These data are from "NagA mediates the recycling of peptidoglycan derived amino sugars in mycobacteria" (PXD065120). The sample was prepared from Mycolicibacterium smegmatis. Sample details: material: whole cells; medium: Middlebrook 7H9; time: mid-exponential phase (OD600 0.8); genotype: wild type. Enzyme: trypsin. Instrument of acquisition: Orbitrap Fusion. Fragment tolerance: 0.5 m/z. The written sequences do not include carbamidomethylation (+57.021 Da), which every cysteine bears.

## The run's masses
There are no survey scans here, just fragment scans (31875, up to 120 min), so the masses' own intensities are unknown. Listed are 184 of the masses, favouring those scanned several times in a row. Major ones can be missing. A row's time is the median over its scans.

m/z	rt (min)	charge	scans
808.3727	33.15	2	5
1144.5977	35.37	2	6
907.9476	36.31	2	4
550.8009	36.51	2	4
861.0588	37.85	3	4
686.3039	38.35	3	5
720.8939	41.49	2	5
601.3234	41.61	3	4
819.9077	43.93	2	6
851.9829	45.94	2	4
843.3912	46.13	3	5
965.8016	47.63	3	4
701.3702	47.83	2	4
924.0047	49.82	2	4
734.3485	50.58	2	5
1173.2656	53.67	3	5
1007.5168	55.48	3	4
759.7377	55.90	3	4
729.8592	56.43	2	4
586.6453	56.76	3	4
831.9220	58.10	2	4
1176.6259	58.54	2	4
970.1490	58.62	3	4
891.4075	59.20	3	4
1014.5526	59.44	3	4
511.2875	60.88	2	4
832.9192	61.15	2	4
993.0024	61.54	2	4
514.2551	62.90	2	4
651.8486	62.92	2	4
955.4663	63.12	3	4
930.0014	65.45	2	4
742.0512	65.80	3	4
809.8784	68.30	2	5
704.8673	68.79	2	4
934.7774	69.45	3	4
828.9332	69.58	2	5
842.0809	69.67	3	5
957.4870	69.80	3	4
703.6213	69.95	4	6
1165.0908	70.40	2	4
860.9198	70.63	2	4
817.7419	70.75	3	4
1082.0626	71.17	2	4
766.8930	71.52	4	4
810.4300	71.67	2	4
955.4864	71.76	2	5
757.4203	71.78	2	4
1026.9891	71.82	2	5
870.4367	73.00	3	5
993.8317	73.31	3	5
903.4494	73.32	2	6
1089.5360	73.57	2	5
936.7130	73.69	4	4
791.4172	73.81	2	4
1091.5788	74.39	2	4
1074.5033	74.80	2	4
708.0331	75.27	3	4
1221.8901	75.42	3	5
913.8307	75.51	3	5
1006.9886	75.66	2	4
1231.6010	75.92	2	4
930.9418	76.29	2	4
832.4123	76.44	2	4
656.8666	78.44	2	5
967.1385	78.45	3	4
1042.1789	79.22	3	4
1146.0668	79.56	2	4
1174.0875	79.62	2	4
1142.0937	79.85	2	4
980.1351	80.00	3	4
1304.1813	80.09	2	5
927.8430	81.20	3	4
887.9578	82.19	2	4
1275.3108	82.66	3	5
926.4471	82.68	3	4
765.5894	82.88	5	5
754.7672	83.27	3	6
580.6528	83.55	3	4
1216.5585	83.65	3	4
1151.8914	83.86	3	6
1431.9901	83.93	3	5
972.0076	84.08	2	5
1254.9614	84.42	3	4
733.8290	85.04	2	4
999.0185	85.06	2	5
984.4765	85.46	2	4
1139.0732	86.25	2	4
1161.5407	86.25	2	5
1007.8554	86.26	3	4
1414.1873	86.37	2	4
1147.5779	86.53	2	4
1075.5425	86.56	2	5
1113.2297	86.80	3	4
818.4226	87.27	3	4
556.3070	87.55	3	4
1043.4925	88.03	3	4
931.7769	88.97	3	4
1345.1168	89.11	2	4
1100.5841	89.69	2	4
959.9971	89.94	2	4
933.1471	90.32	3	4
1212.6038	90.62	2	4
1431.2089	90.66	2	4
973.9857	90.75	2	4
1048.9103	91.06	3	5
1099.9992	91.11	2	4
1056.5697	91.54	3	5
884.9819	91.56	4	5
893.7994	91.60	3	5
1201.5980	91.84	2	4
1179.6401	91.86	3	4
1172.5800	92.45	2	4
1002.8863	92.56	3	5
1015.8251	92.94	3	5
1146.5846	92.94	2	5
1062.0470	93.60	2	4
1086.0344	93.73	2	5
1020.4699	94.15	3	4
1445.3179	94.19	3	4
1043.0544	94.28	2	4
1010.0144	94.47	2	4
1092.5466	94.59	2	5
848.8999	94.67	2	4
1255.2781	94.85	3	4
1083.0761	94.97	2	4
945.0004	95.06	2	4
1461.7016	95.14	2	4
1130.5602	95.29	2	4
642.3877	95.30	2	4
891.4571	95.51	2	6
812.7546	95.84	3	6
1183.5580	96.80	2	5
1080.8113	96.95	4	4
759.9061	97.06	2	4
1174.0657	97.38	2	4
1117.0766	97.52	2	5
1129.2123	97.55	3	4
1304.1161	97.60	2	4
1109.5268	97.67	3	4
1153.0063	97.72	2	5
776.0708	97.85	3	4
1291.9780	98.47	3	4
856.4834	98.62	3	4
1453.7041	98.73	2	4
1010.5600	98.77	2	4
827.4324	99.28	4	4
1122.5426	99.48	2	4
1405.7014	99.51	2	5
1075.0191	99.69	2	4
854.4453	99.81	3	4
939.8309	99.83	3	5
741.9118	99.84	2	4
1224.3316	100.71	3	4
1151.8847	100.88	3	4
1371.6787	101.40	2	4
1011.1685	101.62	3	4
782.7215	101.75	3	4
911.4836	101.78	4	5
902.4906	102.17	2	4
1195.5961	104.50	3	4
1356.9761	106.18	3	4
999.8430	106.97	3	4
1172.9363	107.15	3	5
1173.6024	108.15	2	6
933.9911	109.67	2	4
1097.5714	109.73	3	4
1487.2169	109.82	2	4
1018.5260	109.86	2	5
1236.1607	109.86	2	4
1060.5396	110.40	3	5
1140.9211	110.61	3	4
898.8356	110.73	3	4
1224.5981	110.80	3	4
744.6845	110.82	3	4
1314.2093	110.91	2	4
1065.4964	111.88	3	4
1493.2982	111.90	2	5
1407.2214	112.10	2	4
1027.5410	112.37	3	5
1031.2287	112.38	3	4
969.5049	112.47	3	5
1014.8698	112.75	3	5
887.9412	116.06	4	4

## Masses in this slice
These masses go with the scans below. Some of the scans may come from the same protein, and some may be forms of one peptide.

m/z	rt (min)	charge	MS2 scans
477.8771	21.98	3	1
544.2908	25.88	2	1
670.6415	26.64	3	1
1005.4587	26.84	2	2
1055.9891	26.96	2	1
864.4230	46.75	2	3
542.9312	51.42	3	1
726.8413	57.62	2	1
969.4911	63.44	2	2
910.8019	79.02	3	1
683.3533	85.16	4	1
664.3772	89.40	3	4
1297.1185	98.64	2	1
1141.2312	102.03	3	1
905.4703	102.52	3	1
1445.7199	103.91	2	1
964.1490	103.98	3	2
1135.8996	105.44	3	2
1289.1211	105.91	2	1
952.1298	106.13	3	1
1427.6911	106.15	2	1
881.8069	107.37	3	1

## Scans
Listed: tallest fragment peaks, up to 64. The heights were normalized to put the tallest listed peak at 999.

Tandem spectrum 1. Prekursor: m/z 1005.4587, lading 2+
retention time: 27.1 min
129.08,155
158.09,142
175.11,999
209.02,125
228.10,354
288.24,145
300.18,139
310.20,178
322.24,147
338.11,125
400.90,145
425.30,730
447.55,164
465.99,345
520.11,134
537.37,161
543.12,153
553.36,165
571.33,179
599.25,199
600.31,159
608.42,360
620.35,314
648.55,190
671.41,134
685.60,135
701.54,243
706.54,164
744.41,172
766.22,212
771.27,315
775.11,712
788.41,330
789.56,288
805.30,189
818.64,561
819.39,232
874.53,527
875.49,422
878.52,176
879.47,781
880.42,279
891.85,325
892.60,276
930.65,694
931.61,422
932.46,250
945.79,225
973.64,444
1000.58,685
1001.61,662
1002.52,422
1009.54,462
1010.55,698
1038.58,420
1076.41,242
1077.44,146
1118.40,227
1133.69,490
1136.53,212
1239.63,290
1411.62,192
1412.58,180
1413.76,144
Fragment matches:
m/z 175.11: y1 +R
m/z 465.99: y3 +YK
m/z 537.37: y4 +A
m/z 608.42: y5 +A
m/z 874.53: y7 +HE
m/z 1076.41: y9 +SD
m/z 1239.63: y10 +Y
m/z 620.35: y10 2+
m/z 1411.62: y12 +GD
m/z 706.54: y12 2+
m/z 775.11: y13 2+ +H
m/z 818.64: y14 2+ +S
m/z 891.85: y15 2+ +F
m/z 228.10: b2 +LN
m/z 599.25: b5 +FSH
m/z 771.27: b7 +GD
m/z 1136.53: b10 +YSD
m/z 158.09: y1-NH3
m/z 1118.40: b10-H2O
m/z 571.33: a5
m/z 1077.44: y9 13C
m/z 1412.58: y12 13C
Putative peptide: LNFSHGDYSDHEAAYKR
Match probability: 99%
Other candidates: none
Source protein: Pyruvate kinase (pyk, I7GAS3)

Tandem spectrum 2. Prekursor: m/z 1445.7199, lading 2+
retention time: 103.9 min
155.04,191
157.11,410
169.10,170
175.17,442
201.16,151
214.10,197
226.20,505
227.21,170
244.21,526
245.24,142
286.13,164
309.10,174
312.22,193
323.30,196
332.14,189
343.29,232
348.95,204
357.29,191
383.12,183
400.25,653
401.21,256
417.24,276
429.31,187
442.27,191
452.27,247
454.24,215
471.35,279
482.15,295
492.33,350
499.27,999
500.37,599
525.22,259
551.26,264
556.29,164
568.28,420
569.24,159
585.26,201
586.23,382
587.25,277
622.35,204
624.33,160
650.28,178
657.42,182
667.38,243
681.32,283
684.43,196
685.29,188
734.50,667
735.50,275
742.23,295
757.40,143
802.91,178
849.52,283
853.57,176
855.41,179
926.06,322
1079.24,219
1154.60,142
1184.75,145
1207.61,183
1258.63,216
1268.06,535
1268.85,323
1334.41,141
Fragment matches:
m/z 175.17: y1 +R
m/z 492.33: y4 +FAV
m/z 734.50: y6 +LE
m/z 849.52: y7 +D
m/z 1268.06: y23 2+
m/z 157.11: b2 +GV
m/z 244.21: b3 +S
m/z 357.29: b4 +L
m/z 454.24: b5 +P
m/z 855.41: b9
m/z 1079.24: b21 2+
m/z 226.20: b3-H2O
m/z 624.33: b7-H2O
m/z 735.50: y6 13C
Putative peptide: GVSLPGMNVSVPAMSEKDIEDLEFAVR
Match probability: 90%
Other candidates: none
Source protein: Pyruvate kinase (pyk, I7GAS3)

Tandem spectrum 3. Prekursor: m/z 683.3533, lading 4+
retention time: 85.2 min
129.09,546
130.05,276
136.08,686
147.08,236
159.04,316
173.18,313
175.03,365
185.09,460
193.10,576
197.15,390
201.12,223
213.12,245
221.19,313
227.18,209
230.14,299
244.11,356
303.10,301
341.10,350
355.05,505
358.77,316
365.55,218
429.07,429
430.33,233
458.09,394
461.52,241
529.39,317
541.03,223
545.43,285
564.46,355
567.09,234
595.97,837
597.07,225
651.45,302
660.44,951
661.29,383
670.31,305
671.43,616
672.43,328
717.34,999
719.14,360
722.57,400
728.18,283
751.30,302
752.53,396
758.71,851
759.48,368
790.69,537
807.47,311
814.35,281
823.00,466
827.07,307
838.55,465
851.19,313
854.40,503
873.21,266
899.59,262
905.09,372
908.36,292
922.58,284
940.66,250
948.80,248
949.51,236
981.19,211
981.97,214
Fragment matches:
m/z 175.03: y1 +R
m/z 529.39: y4 +RPT
m/z 430.33: y7 2+ +ENS
m/z 717.34: y12 2+
m/z 790.69: y13 2+ +M[Oxidation]
m/z 854.40: y14 2+ +Q
m/z 905.09: y15 2+ +T
m/z 940.66: y16 2+ +A
m/z 244.11: b2 +EN
m/z 752.53: b7
m/z 922.58: b9 +VA
m/z 814.35: b15 2+
m/z 981.19: y17-H2O 2+
m/z 227.18: b2-NH3
m/z 660.44: y17 3+ or y11 2+
Putative peptide: ENAKPVIVATQM[Oxidation]LESMIENSRPTR
Match probability: 99%
Other candidates: none
Source protein: Pyruvate kinase (pyk, I7GAS3)

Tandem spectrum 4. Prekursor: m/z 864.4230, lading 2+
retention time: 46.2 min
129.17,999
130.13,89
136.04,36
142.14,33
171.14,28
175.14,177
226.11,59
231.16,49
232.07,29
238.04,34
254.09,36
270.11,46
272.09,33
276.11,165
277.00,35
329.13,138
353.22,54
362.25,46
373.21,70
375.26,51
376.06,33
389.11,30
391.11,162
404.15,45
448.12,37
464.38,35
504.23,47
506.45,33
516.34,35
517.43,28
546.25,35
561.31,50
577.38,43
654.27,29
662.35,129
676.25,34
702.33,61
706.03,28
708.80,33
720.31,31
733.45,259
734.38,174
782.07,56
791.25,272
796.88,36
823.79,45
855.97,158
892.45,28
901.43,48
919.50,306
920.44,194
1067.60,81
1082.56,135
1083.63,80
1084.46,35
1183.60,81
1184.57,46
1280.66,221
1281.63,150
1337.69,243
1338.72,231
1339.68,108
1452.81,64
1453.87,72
Fragment matches:
m/z 175.14: y1 +R
m/z 375.26: y3 +TV
m/z 504.23: y4 +E
m/z 561.31: y5 +G
m/z 662.35: y6 +T
m/z 733.45: y7 +A
m/z 919.50: y8 +W
m/z 1082.56: y9 +Y
m/z 1183.60: y10 +T
m/z 1280.66: y11 +P
m/z 1337.69: y12 +G
m/z 1452.81: y13 +D
m/z 791.25: y14 2+ +K
m/z 276.11: b2 +FK
m/z 391.11: b3 +D
m/z 448.12: b4 +G
m/z 901.43: y8-H2O
m/z 373.21: b3-H2O
m/z 136.04: imm(Y)
m/z 920.44: y8 13C
m/z 1083.63: y9 13C
m/z 1184.57: y10 13C
m/z 1281.63: y11 13C
m/z 1338.72: y12 13C
m/z 1453.87: y13 13C
Putative peptide: FKDGPTYWATGETVR
Match probability: 99%
Other candidates: none
Source protein: Pyruvate kinase (pyk, I7GAS3)

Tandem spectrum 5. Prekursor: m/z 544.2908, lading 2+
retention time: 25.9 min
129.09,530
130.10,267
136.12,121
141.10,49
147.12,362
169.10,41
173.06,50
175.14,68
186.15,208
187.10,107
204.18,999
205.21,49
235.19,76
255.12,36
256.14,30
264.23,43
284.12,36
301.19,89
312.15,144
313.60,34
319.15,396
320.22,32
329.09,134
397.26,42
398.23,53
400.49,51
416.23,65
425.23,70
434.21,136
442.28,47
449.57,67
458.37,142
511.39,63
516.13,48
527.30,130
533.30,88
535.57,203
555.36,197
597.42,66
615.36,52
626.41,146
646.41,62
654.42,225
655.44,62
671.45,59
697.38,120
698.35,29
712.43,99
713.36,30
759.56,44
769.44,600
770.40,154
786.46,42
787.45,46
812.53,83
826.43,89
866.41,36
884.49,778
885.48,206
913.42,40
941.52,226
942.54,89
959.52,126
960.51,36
Fragment matches:
m/z 147.12: y1 +K
m/z 204.18: y2 +G
m/z 319.15: y3 +D
m/z 434.21: y4 +D
m/z 533.30: y5 +V
m/z 646.41: y6 +L
m/z 759.56: y7 +L
m/z 458.37: y8 2+ +R
m/z 173.06: b2 +GD
m/z 329.09: b3 +R
m/z 442.28: b4 +L
m/z 555.36: b5 +L
m/z 654.42: b6 +V
m/z 769.44: b7 +D
m/z 884.49: b8 +D
m/z 941.52: b9 +G
m/z 129.09: y1-H2O
m/z 186.15: y2-H2O
m/z 416.23: y4-H2O
m/z 312.15: b3-NH3
m/z 425.23: b4-NH3
m/z 866.41: b8-H2O
m/z 626.41: a6
m/z 301.19: a3 or y3-H2O
m/z 535.57: parent-H2O 2+
m/z 655.44: b6 13C
m/z 770.40: b7 13C
m/z 885.48: b8 13C
m/z 942.54: b9 13C
Putative peptide: GDRLLVDDGK
Match probability: 99%
Other candidates: none
Source protein: Pyruvate kinase (pyk, I7GAS3)

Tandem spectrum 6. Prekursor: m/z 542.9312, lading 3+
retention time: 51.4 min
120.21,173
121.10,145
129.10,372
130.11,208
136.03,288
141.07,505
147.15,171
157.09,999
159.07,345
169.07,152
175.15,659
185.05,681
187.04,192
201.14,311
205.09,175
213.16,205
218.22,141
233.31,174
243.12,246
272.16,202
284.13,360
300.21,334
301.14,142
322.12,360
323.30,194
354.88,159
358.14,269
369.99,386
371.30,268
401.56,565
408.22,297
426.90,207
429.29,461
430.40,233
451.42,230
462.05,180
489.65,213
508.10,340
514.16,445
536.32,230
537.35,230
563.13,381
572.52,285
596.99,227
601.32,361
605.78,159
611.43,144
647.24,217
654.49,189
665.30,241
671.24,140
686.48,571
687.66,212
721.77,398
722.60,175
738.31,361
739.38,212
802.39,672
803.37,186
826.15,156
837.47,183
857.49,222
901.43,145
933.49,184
Fragment matches:
m/z 175.15: y1 +R
m/z 536.32: y4 +VM[Oxidation]D
m/z 665.30: y5 +E
m/z 802.39: y6 +H
m/z 901.43: y7 +V
m/z 451.42: y7 2+
m/z 508.10: y8 2+ +L
m/z 572.52: y9 2+ +E
m/z 686.48: y11 2+ +DI
m/z 721.77: y12 2+ +A
m/z 514.16: y13 3+ +P
m/z 185.05: b2 +SP
m/z 371.30: b4 +AD
m/z 272.16: y2-H2O
m/z 647.24: y5-H2O
m/z 354.88: b7-H2O 2+
m/z 157.09: a2 or y1-H2O
m/z 803.37: y6 13C
Putative peptide: SPADIELVHEVM[Oxidation]DR
Match probability: 99%
Other candidates: none
Source protein: Pyruvate kinase (pyk, I7GAS3)

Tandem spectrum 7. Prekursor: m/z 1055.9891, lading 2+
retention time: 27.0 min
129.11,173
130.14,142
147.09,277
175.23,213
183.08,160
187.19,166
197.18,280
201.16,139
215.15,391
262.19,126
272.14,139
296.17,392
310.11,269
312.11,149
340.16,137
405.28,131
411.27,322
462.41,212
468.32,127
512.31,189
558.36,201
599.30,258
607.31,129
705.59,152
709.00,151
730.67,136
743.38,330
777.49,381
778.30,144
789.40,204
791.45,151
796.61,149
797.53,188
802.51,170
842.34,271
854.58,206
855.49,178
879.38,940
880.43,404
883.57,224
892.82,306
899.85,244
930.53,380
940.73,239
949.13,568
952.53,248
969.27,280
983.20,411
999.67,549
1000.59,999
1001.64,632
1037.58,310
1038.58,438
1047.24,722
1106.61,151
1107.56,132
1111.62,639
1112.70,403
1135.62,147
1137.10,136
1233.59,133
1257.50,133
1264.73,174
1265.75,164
Fragment matches:
m/z 147.09: y1 +K
m/z 310.11: y2 +Y
m/z 411.27: y3 +T
m/z 512.31: y4 +T
m/z 599.30: y5 +S
m/z 854.58: y7 +RV
m/z 1106.61: y9 +HD
m/z 1264.73: y11 +GT
m/z 777.49: y13 2+ +CE
m/z 949.13: y16 2+ +VED
m/z 999.67: y17 2+ +T
m/z 215.15: b2 +IT
m/z 558.36: b5 +VED
m/z 1257.50: b11
m/z 983.20: b17 2+
m/z 129.11: y1-H2O
m/z 952.53: y8-NH3
m/z 197.18: b2-H2O
m/z 296.17: b3-H2O
m/z 187.19: a2
m/z 1047.24: parent-H2O 2+
m/z 1107.56: y9 13C
m/z 1265.75: y11 13C
Putative peptide: ITVEDCEGTHDRVSTTYK
Match probability: 99%
Other candidates: none
Source protein: Pyruvate kinase (pyk, I7GAS3)

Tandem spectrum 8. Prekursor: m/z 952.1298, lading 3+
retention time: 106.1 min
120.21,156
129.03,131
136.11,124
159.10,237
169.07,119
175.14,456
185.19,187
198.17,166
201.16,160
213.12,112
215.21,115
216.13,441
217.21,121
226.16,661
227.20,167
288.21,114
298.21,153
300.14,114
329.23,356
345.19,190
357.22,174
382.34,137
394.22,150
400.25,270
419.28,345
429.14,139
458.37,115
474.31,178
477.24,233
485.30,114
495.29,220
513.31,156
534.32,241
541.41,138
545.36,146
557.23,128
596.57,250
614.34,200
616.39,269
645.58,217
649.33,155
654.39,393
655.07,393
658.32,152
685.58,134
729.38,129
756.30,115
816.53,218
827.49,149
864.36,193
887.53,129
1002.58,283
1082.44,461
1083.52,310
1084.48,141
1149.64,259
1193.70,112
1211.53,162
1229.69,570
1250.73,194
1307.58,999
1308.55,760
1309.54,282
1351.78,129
Fragment matches:
m/z 175.14: y1 +R
m/z 288.21: y2 +I
m/z 419.28: y3 +M
m/z 534.32: y4 +D
m/z 649.33: y5 +D
m/z 864.36: y7 +NT
m/z 1082.44: y9 +MS
m/z 1307.58: y11 +PQ
m/z 654.39: y11 2+
m/z 216.13: b2 +SQ
m/z 329.23: b3 +L
m/z 400.25: b4 +A
m/z 513.31: b5 +L
m/z 614.34: b6 +T
m/z 198.17: b2-H2O
m/z 495.29: b5-H2O
m/z 485.30: a5
m/z 120.21: imm(F)
m/z 159.10: imm(W)
m/z 1083.52: y9 13C
m/z 1308.55: y11 13C
Putative peptide: SQLALTWGTETFIVPQMSNTDDMIR
Match probability: 99%
Other candidates: none
Source protein: Pyruvate kinase (pyk, I7GAS3)

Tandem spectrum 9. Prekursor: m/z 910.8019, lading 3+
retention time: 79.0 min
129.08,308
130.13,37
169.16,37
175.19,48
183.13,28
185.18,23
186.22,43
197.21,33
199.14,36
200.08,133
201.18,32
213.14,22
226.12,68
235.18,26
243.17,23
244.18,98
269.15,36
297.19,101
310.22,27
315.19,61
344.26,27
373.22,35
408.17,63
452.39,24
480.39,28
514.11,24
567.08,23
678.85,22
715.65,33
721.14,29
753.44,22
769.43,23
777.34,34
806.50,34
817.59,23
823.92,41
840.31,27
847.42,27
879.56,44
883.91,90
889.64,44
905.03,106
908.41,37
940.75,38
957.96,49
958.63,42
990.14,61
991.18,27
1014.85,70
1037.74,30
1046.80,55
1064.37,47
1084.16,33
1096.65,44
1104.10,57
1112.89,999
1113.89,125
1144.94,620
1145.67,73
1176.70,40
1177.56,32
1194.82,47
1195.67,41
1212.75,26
Same neutral mass as scan 3, in a different charge state, but 6 min earlier. A modification may sit on another residue here, which would move the fragments between the two sites. Recurring here: scan 3's b2, y1 and y16 2+.
Fragment matches:
m/z 175.19: y1 +R
m/z 373.22: y3 +PT
m/z 940.75: y16 2+
m/z 990.14: y17 2+ +V
m/z 1046.80: y18 2+ +I
m/z 1144.94: y20 2+ +PV
m/z 244.18: b2 +EN
m/z 315.19: b3 +A
m/z 226.12: b2-H2O
m/z 297.19: b3-H2O
Putative peptide: ENAKPVIVATQMLESM[Oxidation]IENSRPTR
Match probability: 60%
Other candidates: ENAKPVIVATQM[Oxidation]LESMIENSRPTR (confidence 30%)
Too few site-determining ions to place the modification firmly.
Source protein: Pyruvate kinase (pyk, I7GAS3)

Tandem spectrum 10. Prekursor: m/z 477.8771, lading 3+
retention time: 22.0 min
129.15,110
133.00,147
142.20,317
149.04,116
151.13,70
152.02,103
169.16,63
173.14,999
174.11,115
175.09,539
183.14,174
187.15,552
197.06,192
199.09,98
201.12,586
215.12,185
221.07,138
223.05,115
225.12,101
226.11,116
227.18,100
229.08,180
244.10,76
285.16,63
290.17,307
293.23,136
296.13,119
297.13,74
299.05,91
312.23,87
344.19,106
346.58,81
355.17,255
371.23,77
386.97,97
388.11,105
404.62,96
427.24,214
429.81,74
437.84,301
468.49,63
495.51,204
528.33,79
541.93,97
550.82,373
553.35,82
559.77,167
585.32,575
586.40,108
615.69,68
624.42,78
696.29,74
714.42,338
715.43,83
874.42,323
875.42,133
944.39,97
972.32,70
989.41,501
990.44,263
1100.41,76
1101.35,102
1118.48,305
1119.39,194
Against scan 7, the neutral mass is about 679.35 Da lighter. Recurring here: that scan's b2. Moved by the same mass, divided by the ion's charge: that scan's y7 to 175.09 (y1 here), y9 to 427.24 (y3 here), y11 to 585.32 (y5 here), y13 2+ to 437.84 (y7 2+ here).
Fragment matches:
m/z 175.09: y1 +R
m/z 290.17: y2 +D
m/z 427.24: y3 +H
m/z 528.33: y4 +T
m/z 585.32: y5 +G
m/z 293.23: y5 2+
m/z 714.42: y6 +E
m/z 874.42: y7 +C
m/z 437.84: y7 2+
m/z 989.41: y8 +D
m/z 495.51: y8 2+
m/z 1118.48: y9 +E
m/z 559.77: y9 2+
m/z 215.12: b2 +IT
m/z 696.29: y6-H2O
m/z 972.32: y8-NH3
m/z 1100.41: y9-H2O
m/z 197.06: b2-H2O
m/z 187.15: a2
m/z 586.40: y5 13C
m/z 715.43: y6 13C
m/z 875.42: y7 13C
m/z 990.44: y8 13C
m/z 1119.39: y9 13C
Putative peptide: ITVEDCEGTHDR
Match probability: 99%
Other candidates: none
Source protein: Pyruvate kinase (pyk, I7GAS3)

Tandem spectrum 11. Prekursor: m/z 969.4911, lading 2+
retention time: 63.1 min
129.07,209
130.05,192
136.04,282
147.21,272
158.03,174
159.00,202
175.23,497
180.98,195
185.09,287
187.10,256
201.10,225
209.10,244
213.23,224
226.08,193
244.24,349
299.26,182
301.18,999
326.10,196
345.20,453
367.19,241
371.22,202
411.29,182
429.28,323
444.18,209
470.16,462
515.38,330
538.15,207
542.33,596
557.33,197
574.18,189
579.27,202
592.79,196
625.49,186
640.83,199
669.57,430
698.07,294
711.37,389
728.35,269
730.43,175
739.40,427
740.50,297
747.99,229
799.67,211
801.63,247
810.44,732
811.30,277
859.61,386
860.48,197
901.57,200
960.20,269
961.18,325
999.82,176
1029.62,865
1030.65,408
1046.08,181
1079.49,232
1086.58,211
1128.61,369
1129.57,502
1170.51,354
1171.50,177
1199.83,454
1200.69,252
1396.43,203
Fragment matches:
m/z 147.21: y1 +K
m/z 244.24: y2 +P
m/z 301.18: y3 +G
m/z 429.28: y4 +Q
m/z 542.33: y5 +L
m/z 728.35: y7 +AD
m/z 859.61: y8 +M
m/z 1029.62: y10 +GI
m/z 515.38: y10 2+
m/z 1128.61: y11 +V
m/z 1199.83: y12 +A
m/z 747.99: y15 2+ +TGH
m/z 345.20: b4
m/z 444.18: b5 +V
m/z 739.40: b8 +TGH
m/z 810.44: b9 +A
m/z 1079.49: b12 +VGI
m/z 129.07: y1-H2O
m/z 411.29: y4-H2O
m/z 811.30: b9 13C
m/z 860.48: y8 13C
m/z 1030.65: y10 13C
m/z 1200.69: y12 13C
Putative peptide: AASDVTGHAVGIMADLQGPK
Match probability: 99%
Other candidates: none
Source protein: Pyruvate kinase (pyk, I7GAS3)

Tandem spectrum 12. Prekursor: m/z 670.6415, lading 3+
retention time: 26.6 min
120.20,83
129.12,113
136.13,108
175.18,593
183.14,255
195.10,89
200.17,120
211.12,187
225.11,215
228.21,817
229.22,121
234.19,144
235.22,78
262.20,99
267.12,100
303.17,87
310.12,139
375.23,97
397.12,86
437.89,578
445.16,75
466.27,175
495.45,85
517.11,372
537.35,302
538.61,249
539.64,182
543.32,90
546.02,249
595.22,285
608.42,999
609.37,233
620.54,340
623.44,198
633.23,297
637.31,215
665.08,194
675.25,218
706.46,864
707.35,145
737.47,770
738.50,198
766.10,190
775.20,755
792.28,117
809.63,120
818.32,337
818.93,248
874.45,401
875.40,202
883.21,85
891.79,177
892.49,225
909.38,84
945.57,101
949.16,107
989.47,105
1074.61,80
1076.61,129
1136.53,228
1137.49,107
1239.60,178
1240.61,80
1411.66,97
The same neutral mass as scan 1, in a different charge state and at about the same time. The peaks in common include scan 1's y7, y9, y10, y10 2+, y12, y12 2+, y13 2+ and y14 2+.
Fragment matches:
m/z 175.18: y1 +R
m/z 303.17: y2 +K
m/z 466.27: y3 +Y
m/z 537.35: y4 +A
m/z 608.42: y5 +A
m/z 737.47: y6 +E
m/z 874.45: y7 +H
m/z 437.89: y7 2+
m/z 989.47: y8 +D
m/z 495.45: y8 2+
m/z 1076.61: y9 +S
m/z 1239.60: y10 +Y
m/z 620.54: y10 2+
m/z 1411.66: y12 +GD
m/z 706.46: y12 2+
m/z 775.20: y13 2+ +H
m/z 517.11: y13 3+
m/z 818.32: y14 2+ +S
m/z 546.02: y14 3+
m/z 595.22: y15 3+ +F
m/z 949.16: y16 2+ +N
m/z 633.23: y16 3+
m/z 228.21: b2 +LN
m/z 375.23: b3 +F
m/z 1136.53: b10
m/z 637.31: b11 2+ +H
m/z 211.12: b2-NH3
m/z 445.16: b4-NH3
m/z 200.17: a2
m/z 665.08: parent-H2O 3+
m/z 120.20: imm(F)
m/z 136.13: imm(Y)
m/z 609.37: y5 13C
m/z 738.50: y6 13C
m/z 875.40: y7 13C
m/z 1137.49: b10 13C
m/z 1240.61: y10 13C
Putative peptide: LNFSHGDYSDHEAAYKR
Match probability: 99%
Other candidates: none
Source protein: Pyruvate kinase (pyk, I7GAS3)

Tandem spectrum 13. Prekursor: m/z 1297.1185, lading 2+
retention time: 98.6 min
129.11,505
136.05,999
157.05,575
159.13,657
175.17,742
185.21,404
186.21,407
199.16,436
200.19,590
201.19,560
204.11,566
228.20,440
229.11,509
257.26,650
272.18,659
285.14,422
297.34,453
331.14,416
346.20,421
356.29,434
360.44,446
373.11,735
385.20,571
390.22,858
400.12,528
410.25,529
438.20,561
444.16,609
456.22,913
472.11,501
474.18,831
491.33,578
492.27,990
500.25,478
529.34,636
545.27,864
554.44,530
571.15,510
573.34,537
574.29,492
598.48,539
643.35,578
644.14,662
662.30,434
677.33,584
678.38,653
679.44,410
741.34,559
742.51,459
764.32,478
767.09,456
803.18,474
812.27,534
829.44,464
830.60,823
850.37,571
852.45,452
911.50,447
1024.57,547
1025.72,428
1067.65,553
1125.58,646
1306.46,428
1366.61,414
Fragment matches:
m/z 204.11: y2 +GK
m/z 390.22: y4 +SV
m/z 491.33: y5 +T
m/z 677.33: y7 +GE
m/z 764.32: y8 +S
m/z 1024.57: y10 +M[Oxidation]L
m/z 272.18: b3 +AEA
m/z 474.18: b5 +SD
m/z 573.34: b6 +V
m/z 644.14: b7 +A
m/z 829.44: b9 +NA
m/z 129.11: y1-H2O
m/z 285.14: y3-H2O
m/z 1025.72: y10 13C
Putative peptide: AEASDVANAVLDGADAVM[Oxidation]LSGETSVGK
Match probability: 90%
Other candidates: none
Source protein: Pyruvate kinase (pyk, I7GAS3)

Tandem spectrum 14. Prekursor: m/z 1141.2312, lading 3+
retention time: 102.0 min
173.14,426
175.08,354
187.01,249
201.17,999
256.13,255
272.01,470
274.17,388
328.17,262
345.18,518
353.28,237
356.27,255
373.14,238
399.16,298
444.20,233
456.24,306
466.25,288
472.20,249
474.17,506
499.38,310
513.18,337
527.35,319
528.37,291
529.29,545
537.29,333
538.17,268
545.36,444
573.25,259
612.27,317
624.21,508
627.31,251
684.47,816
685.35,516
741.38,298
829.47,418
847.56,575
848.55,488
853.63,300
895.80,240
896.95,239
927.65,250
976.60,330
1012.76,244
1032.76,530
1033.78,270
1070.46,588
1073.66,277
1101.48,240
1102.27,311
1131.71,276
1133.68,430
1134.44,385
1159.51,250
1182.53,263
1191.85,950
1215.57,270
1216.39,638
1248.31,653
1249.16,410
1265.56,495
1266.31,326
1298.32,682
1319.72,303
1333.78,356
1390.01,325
Relative to scan 13, the neutral mass is about 828.45 Da heavier. Recurring here: scan 13's b3, b6 and b9. Shifted by that mass: scan 13's y2 to 1032.76 (y9 here), y5 to 1319.72 (y12 here).
Fragment matches:
m/z 175.08: y1 +R
m/z 274.17: y2 +V
m/z 345.18: y3 +A
m/z 684.47: y6 +PLE
m/z 847.56: y7 +Y
m/z 1032.76: y9 +GK
m/z 1131.71: y10 +V
m/z 1319.72: y12 +TS
m/z 853.63: y16 2+
m/z 976.60: y18 2+ +VM[Oxidation]
m/z 1133.68: y22 2+
m/z 1390.01: y27 2+
m/z 201.17: b2 +AE
m/z 272.01: b3 +A
m/z 573.25: b6 +SDV
m/z 829.47: b9 +ANA
m/z 256.13: y2-H2O
m/z 328.17: y3-NH3
m/z 741.38: b8-NH3
m/z 173.14: a2
m/z 474.17: y4 or b5
m/z 1033.78: y9 13C
Putative peptide: AEASDVANAVLDGADAVM[Oxidation]LSGETSVGKYPLEAVR
Match probability: 98%
Other candidates: none
Source protein: Pyruvate kinase (pyk, I7GAS3)

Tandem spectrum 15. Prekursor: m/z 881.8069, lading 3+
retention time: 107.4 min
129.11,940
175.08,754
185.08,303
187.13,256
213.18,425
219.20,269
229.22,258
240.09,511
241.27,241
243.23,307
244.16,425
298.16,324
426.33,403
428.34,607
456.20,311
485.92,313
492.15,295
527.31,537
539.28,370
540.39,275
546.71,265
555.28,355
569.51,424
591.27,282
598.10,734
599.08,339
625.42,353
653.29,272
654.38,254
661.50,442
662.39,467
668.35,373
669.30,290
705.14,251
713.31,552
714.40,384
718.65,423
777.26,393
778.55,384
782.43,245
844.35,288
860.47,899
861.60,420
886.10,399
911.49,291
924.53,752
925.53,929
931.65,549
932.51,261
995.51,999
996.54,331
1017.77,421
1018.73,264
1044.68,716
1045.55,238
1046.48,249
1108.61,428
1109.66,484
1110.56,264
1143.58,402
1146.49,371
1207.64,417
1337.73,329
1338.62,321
Fragment matches:
m/z 175.08: y1 +R
m/z 492.15: y4 +M[Oxidation]VA
m/z 591.27: y5 +V
m/z 662.39: y6 +A
m/z 924.53: y8 +FD
m/z 995.51: y9 +A
m/z 1108.61: y10 +L
m/z 1207.64: y11 +V
m/z 844.35: y23 3+
m/z 243.23: b2 +LE
m/z 668.35: b6
m/z 569.51: b10 2+
m/z 1337.73: b12 +EA
m/z 860.47: b16 2+
m/z 229.22: y2-NH3
m/z 996.54: y9 13C
m/z 1338.62: b12 13C
Putative peptide: LEKPEAIENLEAVVLAFDAVM[Oxidation]VAR
Match probability: 99%
Other candidates: none
Source protein: Pyruvate kinase (pyk, I7GAS3)

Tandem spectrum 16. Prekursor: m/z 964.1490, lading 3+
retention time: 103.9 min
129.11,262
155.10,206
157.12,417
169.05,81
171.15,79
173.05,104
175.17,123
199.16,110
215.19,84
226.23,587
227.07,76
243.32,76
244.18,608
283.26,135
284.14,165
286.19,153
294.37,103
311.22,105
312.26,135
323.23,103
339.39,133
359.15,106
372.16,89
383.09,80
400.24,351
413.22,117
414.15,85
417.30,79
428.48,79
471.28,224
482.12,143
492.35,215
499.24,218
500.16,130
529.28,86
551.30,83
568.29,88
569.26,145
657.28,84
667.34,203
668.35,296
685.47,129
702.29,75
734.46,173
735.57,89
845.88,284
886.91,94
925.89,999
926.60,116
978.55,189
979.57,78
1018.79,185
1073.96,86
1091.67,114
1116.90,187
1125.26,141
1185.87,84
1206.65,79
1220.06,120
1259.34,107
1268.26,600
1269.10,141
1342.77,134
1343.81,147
The same neutral mass as scan 2, at another charge and at about the same time. The peaks in common include that scan's b2, b3, y1, y4 and y6.
Fragment matches:
m/z 175.17: y1 +R
m/z 492.35: y4 +FAV
m/z 311.22: y5 2+ +E
m/z 734.46: y6 +L
m/z 978.55: y8 +ED
m/z 1091.67: y9 +I
m/z 1206.65: y10 +D
m/z 925.89: y16 2+
m/z 1018.79: y18 2+ +SV
m/z 1125.26: y20 2+ +NV
m/z 157.12: b2 +GV
m/z 244.18: b3 +S
m/z 428.48: b9 2+
m/z 226.23: b3-H2O
m/z 129.11: a2
m/z 735.57: y6 13C
m/z 979.57: y8 13C
Putative peptide: GVSLPGMNVSVPAMSEKDIEDLEFAVR
Match probability: 99%
Other candidates: none
Source protein: Pyruvate kinase (pyk, I7GAS3)

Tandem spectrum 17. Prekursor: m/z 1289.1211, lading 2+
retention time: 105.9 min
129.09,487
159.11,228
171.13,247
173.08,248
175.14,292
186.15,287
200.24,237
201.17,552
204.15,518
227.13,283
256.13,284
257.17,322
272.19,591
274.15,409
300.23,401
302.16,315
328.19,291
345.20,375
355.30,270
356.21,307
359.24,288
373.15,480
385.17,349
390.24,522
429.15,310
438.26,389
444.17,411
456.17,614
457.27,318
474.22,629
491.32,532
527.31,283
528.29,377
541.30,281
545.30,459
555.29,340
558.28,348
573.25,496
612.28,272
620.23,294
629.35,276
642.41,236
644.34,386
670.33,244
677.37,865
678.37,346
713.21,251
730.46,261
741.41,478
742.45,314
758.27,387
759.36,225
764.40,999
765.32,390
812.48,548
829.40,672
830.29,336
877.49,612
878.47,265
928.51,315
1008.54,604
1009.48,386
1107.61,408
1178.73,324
Compared with scan 13, the neutral mass is about 15.99 Da lighter. Shared peaks include scan 13's b6, b7, b9, y2, y4, y5, y7 and y8. Moved by the same mass: scan 13's y10 to 1008.54.
Fragment matches:
m/z 204.15: y2 +GK
m/z 390.24: y4 +SV
m/z 491.32: y5 +T
m/z 620.23: y6 +E
m/z 677.37: y7 +G
m/z 764.40: y8 +S
m/z 877.49: y9 +L
m/z 1008.54: y10 +M
m/z 1107.61: y11 +V
m/z 1178.73: y12 +A
m/z 201.17: b2 +AE
m/z 272.19: b3 +A
m/z 359.24: b4 +S
m/z 474.22: b5 +D
m/z 573.25: b6 +V
m/z 644.34: b7 +A
m/z 758.27: b8 +N
m/z 829.40: b9 +A
m/z 928.51: b10 +V
m/z 129.09: y1-H2O
m/z 186.15: y2-H2O
m/z 456.17: b5-H2O
m/z 555.29: b6-H2O
m/z 173.08: a2
m/z 545.30: a6
m/z 730.46: a8
m/z 678.37: y7 13C
m/z 759.36: b8 13C
m/z 765.32: y8 13C
m/z 830.29: b9 13C
m/z 878.47: y9 13C
m/z 1009.48: y10 13C
Putative peptide: AEASDVANAVLDGADAVMLSGETSVGK
Match probability: 99%
Other candidates: none
Source protein: Pyruvate kinase (pyk, I7GAS3)

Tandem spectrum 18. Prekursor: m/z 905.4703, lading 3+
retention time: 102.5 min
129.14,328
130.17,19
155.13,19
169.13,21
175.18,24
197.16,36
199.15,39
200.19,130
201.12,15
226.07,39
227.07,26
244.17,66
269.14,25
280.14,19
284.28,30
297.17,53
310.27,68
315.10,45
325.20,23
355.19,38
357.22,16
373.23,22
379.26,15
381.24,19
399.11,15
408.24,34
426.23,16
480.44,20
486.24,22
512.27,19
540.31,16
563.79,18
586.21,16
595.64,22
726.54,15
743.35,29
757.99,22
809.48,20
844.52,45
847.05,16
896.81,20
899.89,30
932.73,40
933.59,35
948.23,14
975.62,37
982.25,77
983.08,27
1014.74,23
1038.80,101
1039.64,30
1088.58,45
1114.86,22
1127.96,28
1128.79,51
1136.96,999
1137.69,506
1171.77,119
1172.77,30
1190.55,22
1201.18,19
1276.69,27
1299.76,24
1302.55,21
Compared with scan 3, this peptide measures about 16.00 Da lighter. Shared peaks include that scan's b2 and y1. Shifted by that mass, divided by the ion's charge: scan 3's y16 2+ to 932.73.
Fragment matches:
m/z 175.18: y1 +R
m/z 373.23: y3 +PT
m/z 1190.55: y10
m/z 932.73: y16 2+
m/z 982.25: y17 2+ +V
m/z 1038.80: y18 2+ +I
m/z 1136.96: y20 2+ +PV
m/z 244.17: b2 +EN
m/z 315.10: b3 +A
m/z 1171.77: b21 2+
m/z 355.19: y3-H2O
m/z 1302.55: y11-NH3
m/z 226.07: b2-H2O
m/z 297.17: b3-H2O
Putative peptide: ENAKPVIVATQMLESMIENSRPTR
Match probability: 99%
Other candidates: none
Source protein: Pyruvate kinase (pyk, I7GAS3)

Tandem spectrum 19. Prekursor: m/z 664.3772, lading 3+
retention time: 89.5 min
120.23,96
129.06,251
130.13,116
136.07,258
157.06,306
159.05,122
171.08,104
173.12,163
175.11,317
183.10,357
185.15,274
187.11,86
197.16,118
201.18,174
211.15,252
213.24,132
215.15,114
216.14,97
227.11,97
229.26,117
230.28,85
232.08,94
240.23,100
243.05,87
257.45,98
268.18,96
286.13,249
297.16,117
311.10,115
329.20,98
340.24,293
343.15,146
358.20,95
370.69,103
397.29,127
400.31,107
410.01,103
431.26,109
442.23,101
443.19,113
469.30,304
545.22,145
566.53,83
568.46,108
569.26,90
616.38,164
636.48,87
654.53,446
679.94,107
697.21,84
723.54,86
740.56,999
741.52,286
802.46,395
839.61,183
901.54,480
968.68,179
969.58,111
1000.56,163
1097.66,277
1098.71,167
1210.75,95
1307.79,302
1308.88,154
Fragment matches:
m/z 175.11: y1 +R
m/z 431.26: y3 +QK
m/z 740.56: y6 +PLV
m/z 839.61: y7 +V
m/z 968.68: y8 +E
m/z 1097.66: y9 +E
m/z 1210.75: y10 +L
m/z 1307.79: y11 +P
m/z 654.53: y11 2+
m/z 173.12: b2 +GD
m/z 286.13: b3 +L
m/z 343.15: b4 +G
m/z 442.23: b5 +V
m/z 157.06: y1-H2O
m/z 268.18: b3-H2O
m/z 741.52: y6 13C
m/z 969.58: y8 13C
m/z 1098.71: y9 13C
m/z 1308.88: y11 13C
Putative peptide: GDLGVELPLEEVPLVQKR
Match probability: 99%
Other candidates: none
Source protein: Pyruvate kinase (pyk, I7GAS3)

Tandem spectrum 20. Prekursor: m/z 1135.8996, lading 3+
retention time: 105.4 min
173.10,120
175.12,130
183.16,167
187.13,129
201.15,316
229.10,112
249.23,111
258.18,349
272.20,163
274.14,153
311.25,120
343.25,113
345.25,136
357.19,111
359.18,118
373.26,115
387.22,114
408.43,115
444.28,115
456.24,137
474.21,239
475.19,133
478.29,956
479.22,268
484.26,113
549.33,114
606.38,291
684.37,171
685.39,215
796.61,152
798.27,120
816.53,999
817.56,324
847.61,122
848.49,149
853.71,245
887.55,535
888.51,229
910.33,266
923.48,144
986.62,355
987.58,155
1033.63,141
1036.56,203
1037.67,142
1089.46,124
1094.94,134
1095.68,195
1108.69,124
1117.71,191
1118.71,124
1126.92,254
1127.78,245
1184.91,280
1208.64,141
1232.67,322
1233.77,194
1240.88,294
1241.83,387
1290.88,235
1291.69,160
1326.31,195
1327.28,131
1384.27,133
Relative to scan 14, the neutral mass is about 15.99 Da lighter. The peaks in common include scan 14's b2, b3, y1, y2, y3, y6, y7 and y16 2+.
Fragment matches:
m/z 175.12: y1 +R
m/z 274.14: y2 +V
m/z 345.25: y3 +A
m/z 684.37: y6 +PLE
m/z 847.61: y7 +Y
m/z 853.71: y16 2+
m/z 201.15: b2 +AE
m/z 272.20: b3 +A
m/z 359.18: b4 +S
m/z 1094.94: b23 2+
m/z 183.16: b2-H2O
m/z 173.10: a2 or y3 2+
m/z 456.24: b5-H2O or y4-H2O
m/z 474.21: y4 or b5
Putative peptide: AEASDVANAVLDGADAVMLSGETSVGKYPLEAVR
Match probability: 90%
Other candidates: none
Source protein: Pyruvate kinase (pyk, I7GAS3)

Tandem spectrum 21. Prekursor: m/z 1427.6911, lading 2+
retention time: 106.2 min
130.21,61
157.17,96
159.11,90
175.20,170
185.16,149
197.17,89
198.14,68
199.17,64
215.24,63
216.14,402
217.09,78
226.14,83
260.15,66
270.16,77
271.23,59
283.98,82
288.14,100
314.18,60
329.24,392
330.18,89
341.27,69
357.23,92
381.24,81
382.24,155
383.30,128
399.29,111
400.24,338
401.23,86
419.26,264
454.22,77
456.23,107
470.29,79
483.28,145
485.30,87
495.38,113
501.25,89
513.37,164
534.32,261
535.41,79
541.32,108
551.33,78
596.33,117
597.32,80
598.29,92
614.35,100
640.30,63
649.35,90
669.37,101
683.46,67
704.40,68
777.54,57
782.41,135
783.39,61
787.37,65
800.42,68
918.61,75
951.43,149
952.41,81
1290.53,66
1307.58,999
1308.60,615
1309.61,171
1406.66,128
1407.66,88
Same neutral mass as scan 8, at another charge and at about the same time. Shared peaks include that scan's b5, b6, y1, y2, y3, y4, y5 and y11.
Fragment matches:
m/z 175.20: y1 +R
m/z 288.14: y2 +I
m/z 419.26: y3 +M
m/z 534.32: y4 +D
m/z 649.35: y5 +D
m/z 951.43: y8 +SNT
m/z 1307.58: y11 +PQM
m/z 1406.66: y12 +V
m/z 216.14: b2 +SQ
m/z 329.24: b3 +L
m/z 400.24: b4 +A
m/z 513.37: b5 +L
m/z 614.35: b6 +T
m/z 800.42: b7 +W
m/z 157.17: y1-H2O
m/z 270.16: y2-H2O
m/z 1290.53: y11-NH3
m/z 382.24: b4-H2O
m/z 495.38: b5-H2O
m/z 596.33: b6-H2O
m/z 782.41: b7-H2O
m/z 485.30: a5
m/z 159.11: imm(W)
m/z 535.41: y4 13C
m/z 952.41: y8 13C
m/z 1308.60: y11 13C
m/z 1407.66: y12 13C
Putative peptide: SQLALTWGTETFIVPQMSNTDDMIR
Match probability: 99%
Other candidates: none
Source protein: Pyruvate kinase (pyk, I7GAS3)

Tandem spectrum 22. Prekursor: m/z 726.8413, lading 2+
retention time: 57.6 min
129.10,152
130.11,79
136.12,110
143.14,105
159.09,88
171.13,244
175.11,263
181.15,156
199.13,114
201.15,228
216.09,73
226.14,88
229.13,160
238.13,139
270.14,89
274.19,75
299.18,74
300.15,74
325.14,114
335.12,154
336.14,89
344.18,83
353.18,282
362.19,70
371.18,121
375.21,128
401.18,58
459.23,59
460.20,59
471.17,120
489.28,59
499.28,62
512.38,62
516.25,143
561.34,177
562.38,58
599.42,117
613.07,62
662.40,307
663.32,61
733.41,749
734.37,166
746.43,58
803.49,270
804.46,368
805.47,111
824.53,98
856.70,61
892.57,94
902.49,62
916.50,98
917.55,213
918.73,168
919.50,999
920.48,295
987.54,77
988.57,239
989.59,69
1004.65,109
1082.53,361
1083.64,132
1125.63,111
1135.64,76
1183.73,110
Against scan 4, this peptide measures about 275.16 Da lighter. Recurring here: that scan's y1, y3, y5, y6, y7, y8, y9 and y10.
Fragment matches:
m/z 175.11: y1 +R
m/z 274.19: y2 +V
m/z 375.21: y3 +T
m/z 561.34: y5 +GE
m/z 662.40: y6 +T
m/z 733.41: y7 +A
m/z 919.50: y8 +W
m/z 460.20: y8 2+
m/z 1082.53: y9 +Y
m/z 1183.73: y10 +T
m/z 270.14: b3 +DGP
m/z 371.18: b4 +T
m/z 902.49: y8-NH3
m/z 353.18: b4-H2O
m/z 516.25: b5-H2O
m/z 136.12: imm(Y)
m/z 159.09: imm(W)
m/z 562.38: y5 13C
m/z 663.32: y6 13C
m/z 734.37: y7 13C
m/z 920.48: y8 13C
m/z 1083.64: y9 13C
Putative peptide: DGPTYWATGETVR
Match probability: 99%
Other candidates: none
Source protein: Pyruvate kinase (pyk, I7GAS3)

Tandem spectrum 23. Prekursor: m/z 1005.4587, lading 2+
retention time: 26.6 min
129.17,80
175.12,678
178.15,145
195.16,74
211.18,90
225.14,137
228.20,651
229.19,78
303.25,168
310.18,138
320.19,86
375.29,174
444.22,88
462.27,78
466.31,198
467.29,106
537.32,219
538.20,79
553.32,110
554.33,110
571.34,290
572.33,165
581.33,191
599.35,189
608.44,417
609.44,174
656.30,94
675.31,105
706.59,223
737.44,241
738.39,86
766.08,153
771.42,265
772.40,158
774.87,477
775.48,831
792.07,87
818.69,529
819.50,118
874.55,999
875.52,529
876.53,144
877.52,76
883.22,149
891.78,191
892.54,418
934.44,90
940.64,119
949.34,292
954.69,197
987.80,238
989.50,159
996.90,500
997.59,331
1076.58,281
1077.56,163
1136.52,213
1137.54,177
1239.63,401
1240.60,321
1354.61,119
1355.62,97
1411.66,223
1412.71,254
The same precursor as scan 1 and at about the same time. The peaks in common include scan 1's y5, y7, y9, y10, y12, y12 2+, y13 2+ and y14 2+.
Fragment matches:
m/z 175.12: y1 +R
m/z 303.25: y2 +K
m/z 466.31: y3 +Y
m/z 537.32: y4 +A
m/z 608.44: y5 +A
m/z 737.44: y6 +E
m/z 874.55: y7 +H
m/z 989.50: y8 +D
m/z 1076.58: y9 +S
m/z 1239.63: y10 +Y
m/z 1354.61: y11 +D
m/z 1411.66: y12 +G
m/z 706.59: y12 2+
m/z 774.87: y13 2+ +H
m/z 818.69: y14 2+ +S
m/z 228.20: b2 +LN
m/z 375.29: b3 +F
m/z 462.27: b4 +S
m/z 599.35: b5 +H
m/z 656.30: b6 +G
m/z 771.42: b7 +D
m/z 934.44: b8 +Y
m/z 1136.52: b10 +SD
m/z 766.08: y13-H2O 2+
m/z 211.18: b2-NH3
m/z 444.22: b4-H2O
m/z 581.33: b5-H2O
m/z 571.34: a5
m/z 996.90: parent-H2O 2+
m/z 538.20: y4 13C
m/z 609.44: y5 13C
m/z 738.39: y6 13C
m/z 772.40: b7 13C
m/z 875.52: y7 13C
m/z 1077.56: y9 13C
m/z 1137.54: b10 13C
m/z 1240.60: y10 13C
m/z 1355.62: y11 13C
Putative peptide: LNFSHGDYSDHEAAYKR
Match probability: 99%
Other candidates: none
Source protein: Pyruvate kinase (pyk, I7GAS3)

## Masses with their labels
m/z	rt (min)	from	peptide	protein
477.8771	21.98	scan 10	ITVEDCEGTHDR	pyk
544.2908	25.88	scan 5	GDRLLVDDGK	pyk
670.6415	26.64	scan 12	LNFSHGDYSDHEAAYKR	pyk
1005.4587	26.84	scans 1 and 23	LNFSHGDYSDHEAAYKR	pyk
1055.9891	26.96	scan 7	ITVEDCEGTHDRVSTTYK	pyk
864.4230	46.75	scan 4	FKDGPTYWATGETVR	pyk
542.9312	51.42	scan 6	SPADIELVHEVM[Oxidation]DR	pyk
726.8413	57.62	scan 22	DGPTYWATGETVR	pyk
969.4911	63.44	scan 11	AASDVTGHAVGIMADLQGPK	pyk
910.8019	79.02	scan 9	ENAKPVIVATQMLESM[Oxidation]IENSRPTR (site uncertain)	pyk
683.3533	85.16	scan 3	ENAKPVIVATQM[Oxidation]LESMIENSRPTR	pyk
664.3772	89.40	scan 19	GDLGVELPLEEVPLVQKR	pyk
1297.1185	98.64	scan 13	AEASDVANAVLDGADAVM[Oxidation]LSGETSVGK	pyk
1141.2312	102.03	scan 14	AEASDVANAVLDGADAVM[Oxidation]LSGETSVGKYPLEAVR	pyk
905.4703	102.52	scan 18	ENAKPVIVATQMLESMIENSRPTR	pyk
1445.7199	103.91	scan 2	GVSLPGMNVSVPAMSEKDIEDLEFAVR	pyk
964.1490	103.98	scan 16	GVSLPGMNVSVPAMSEKDIEDLEFAVR	pyk
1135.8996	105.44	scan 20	AEASDVANAVLDGADAVMLSGETSVGKYPLEAVR	pyk
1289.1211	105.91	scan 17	AEASDVANAVLDGADAVMLSGETSVGK	pyk
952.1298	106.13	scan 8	SQLALTWGTETFIVPQMSNTDDMIR	pyk
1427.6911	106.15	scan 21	SQLALTWGTETFIVPQMSNTDDMIR	pyk
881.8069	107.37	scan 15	LEKPEAIENLEAVVLAFDAVM[Oxidation]VAR	pyk

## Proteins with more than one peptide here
- Scans 1, 2, 3, 4, 5, 6, 7, 8, 9, 10, 11, 12, 13, 14, 15, 16, 17, 18, 19, 20, 21, 22 and 23: 15 peptides of Pyruvate kinase (pyk, I7GAS3). These scans cover residues 34-50, 53-72, 78-110, 119-128, 156-182, 195-208, 219-260, 267-324 and 403-427 of its 472 residues.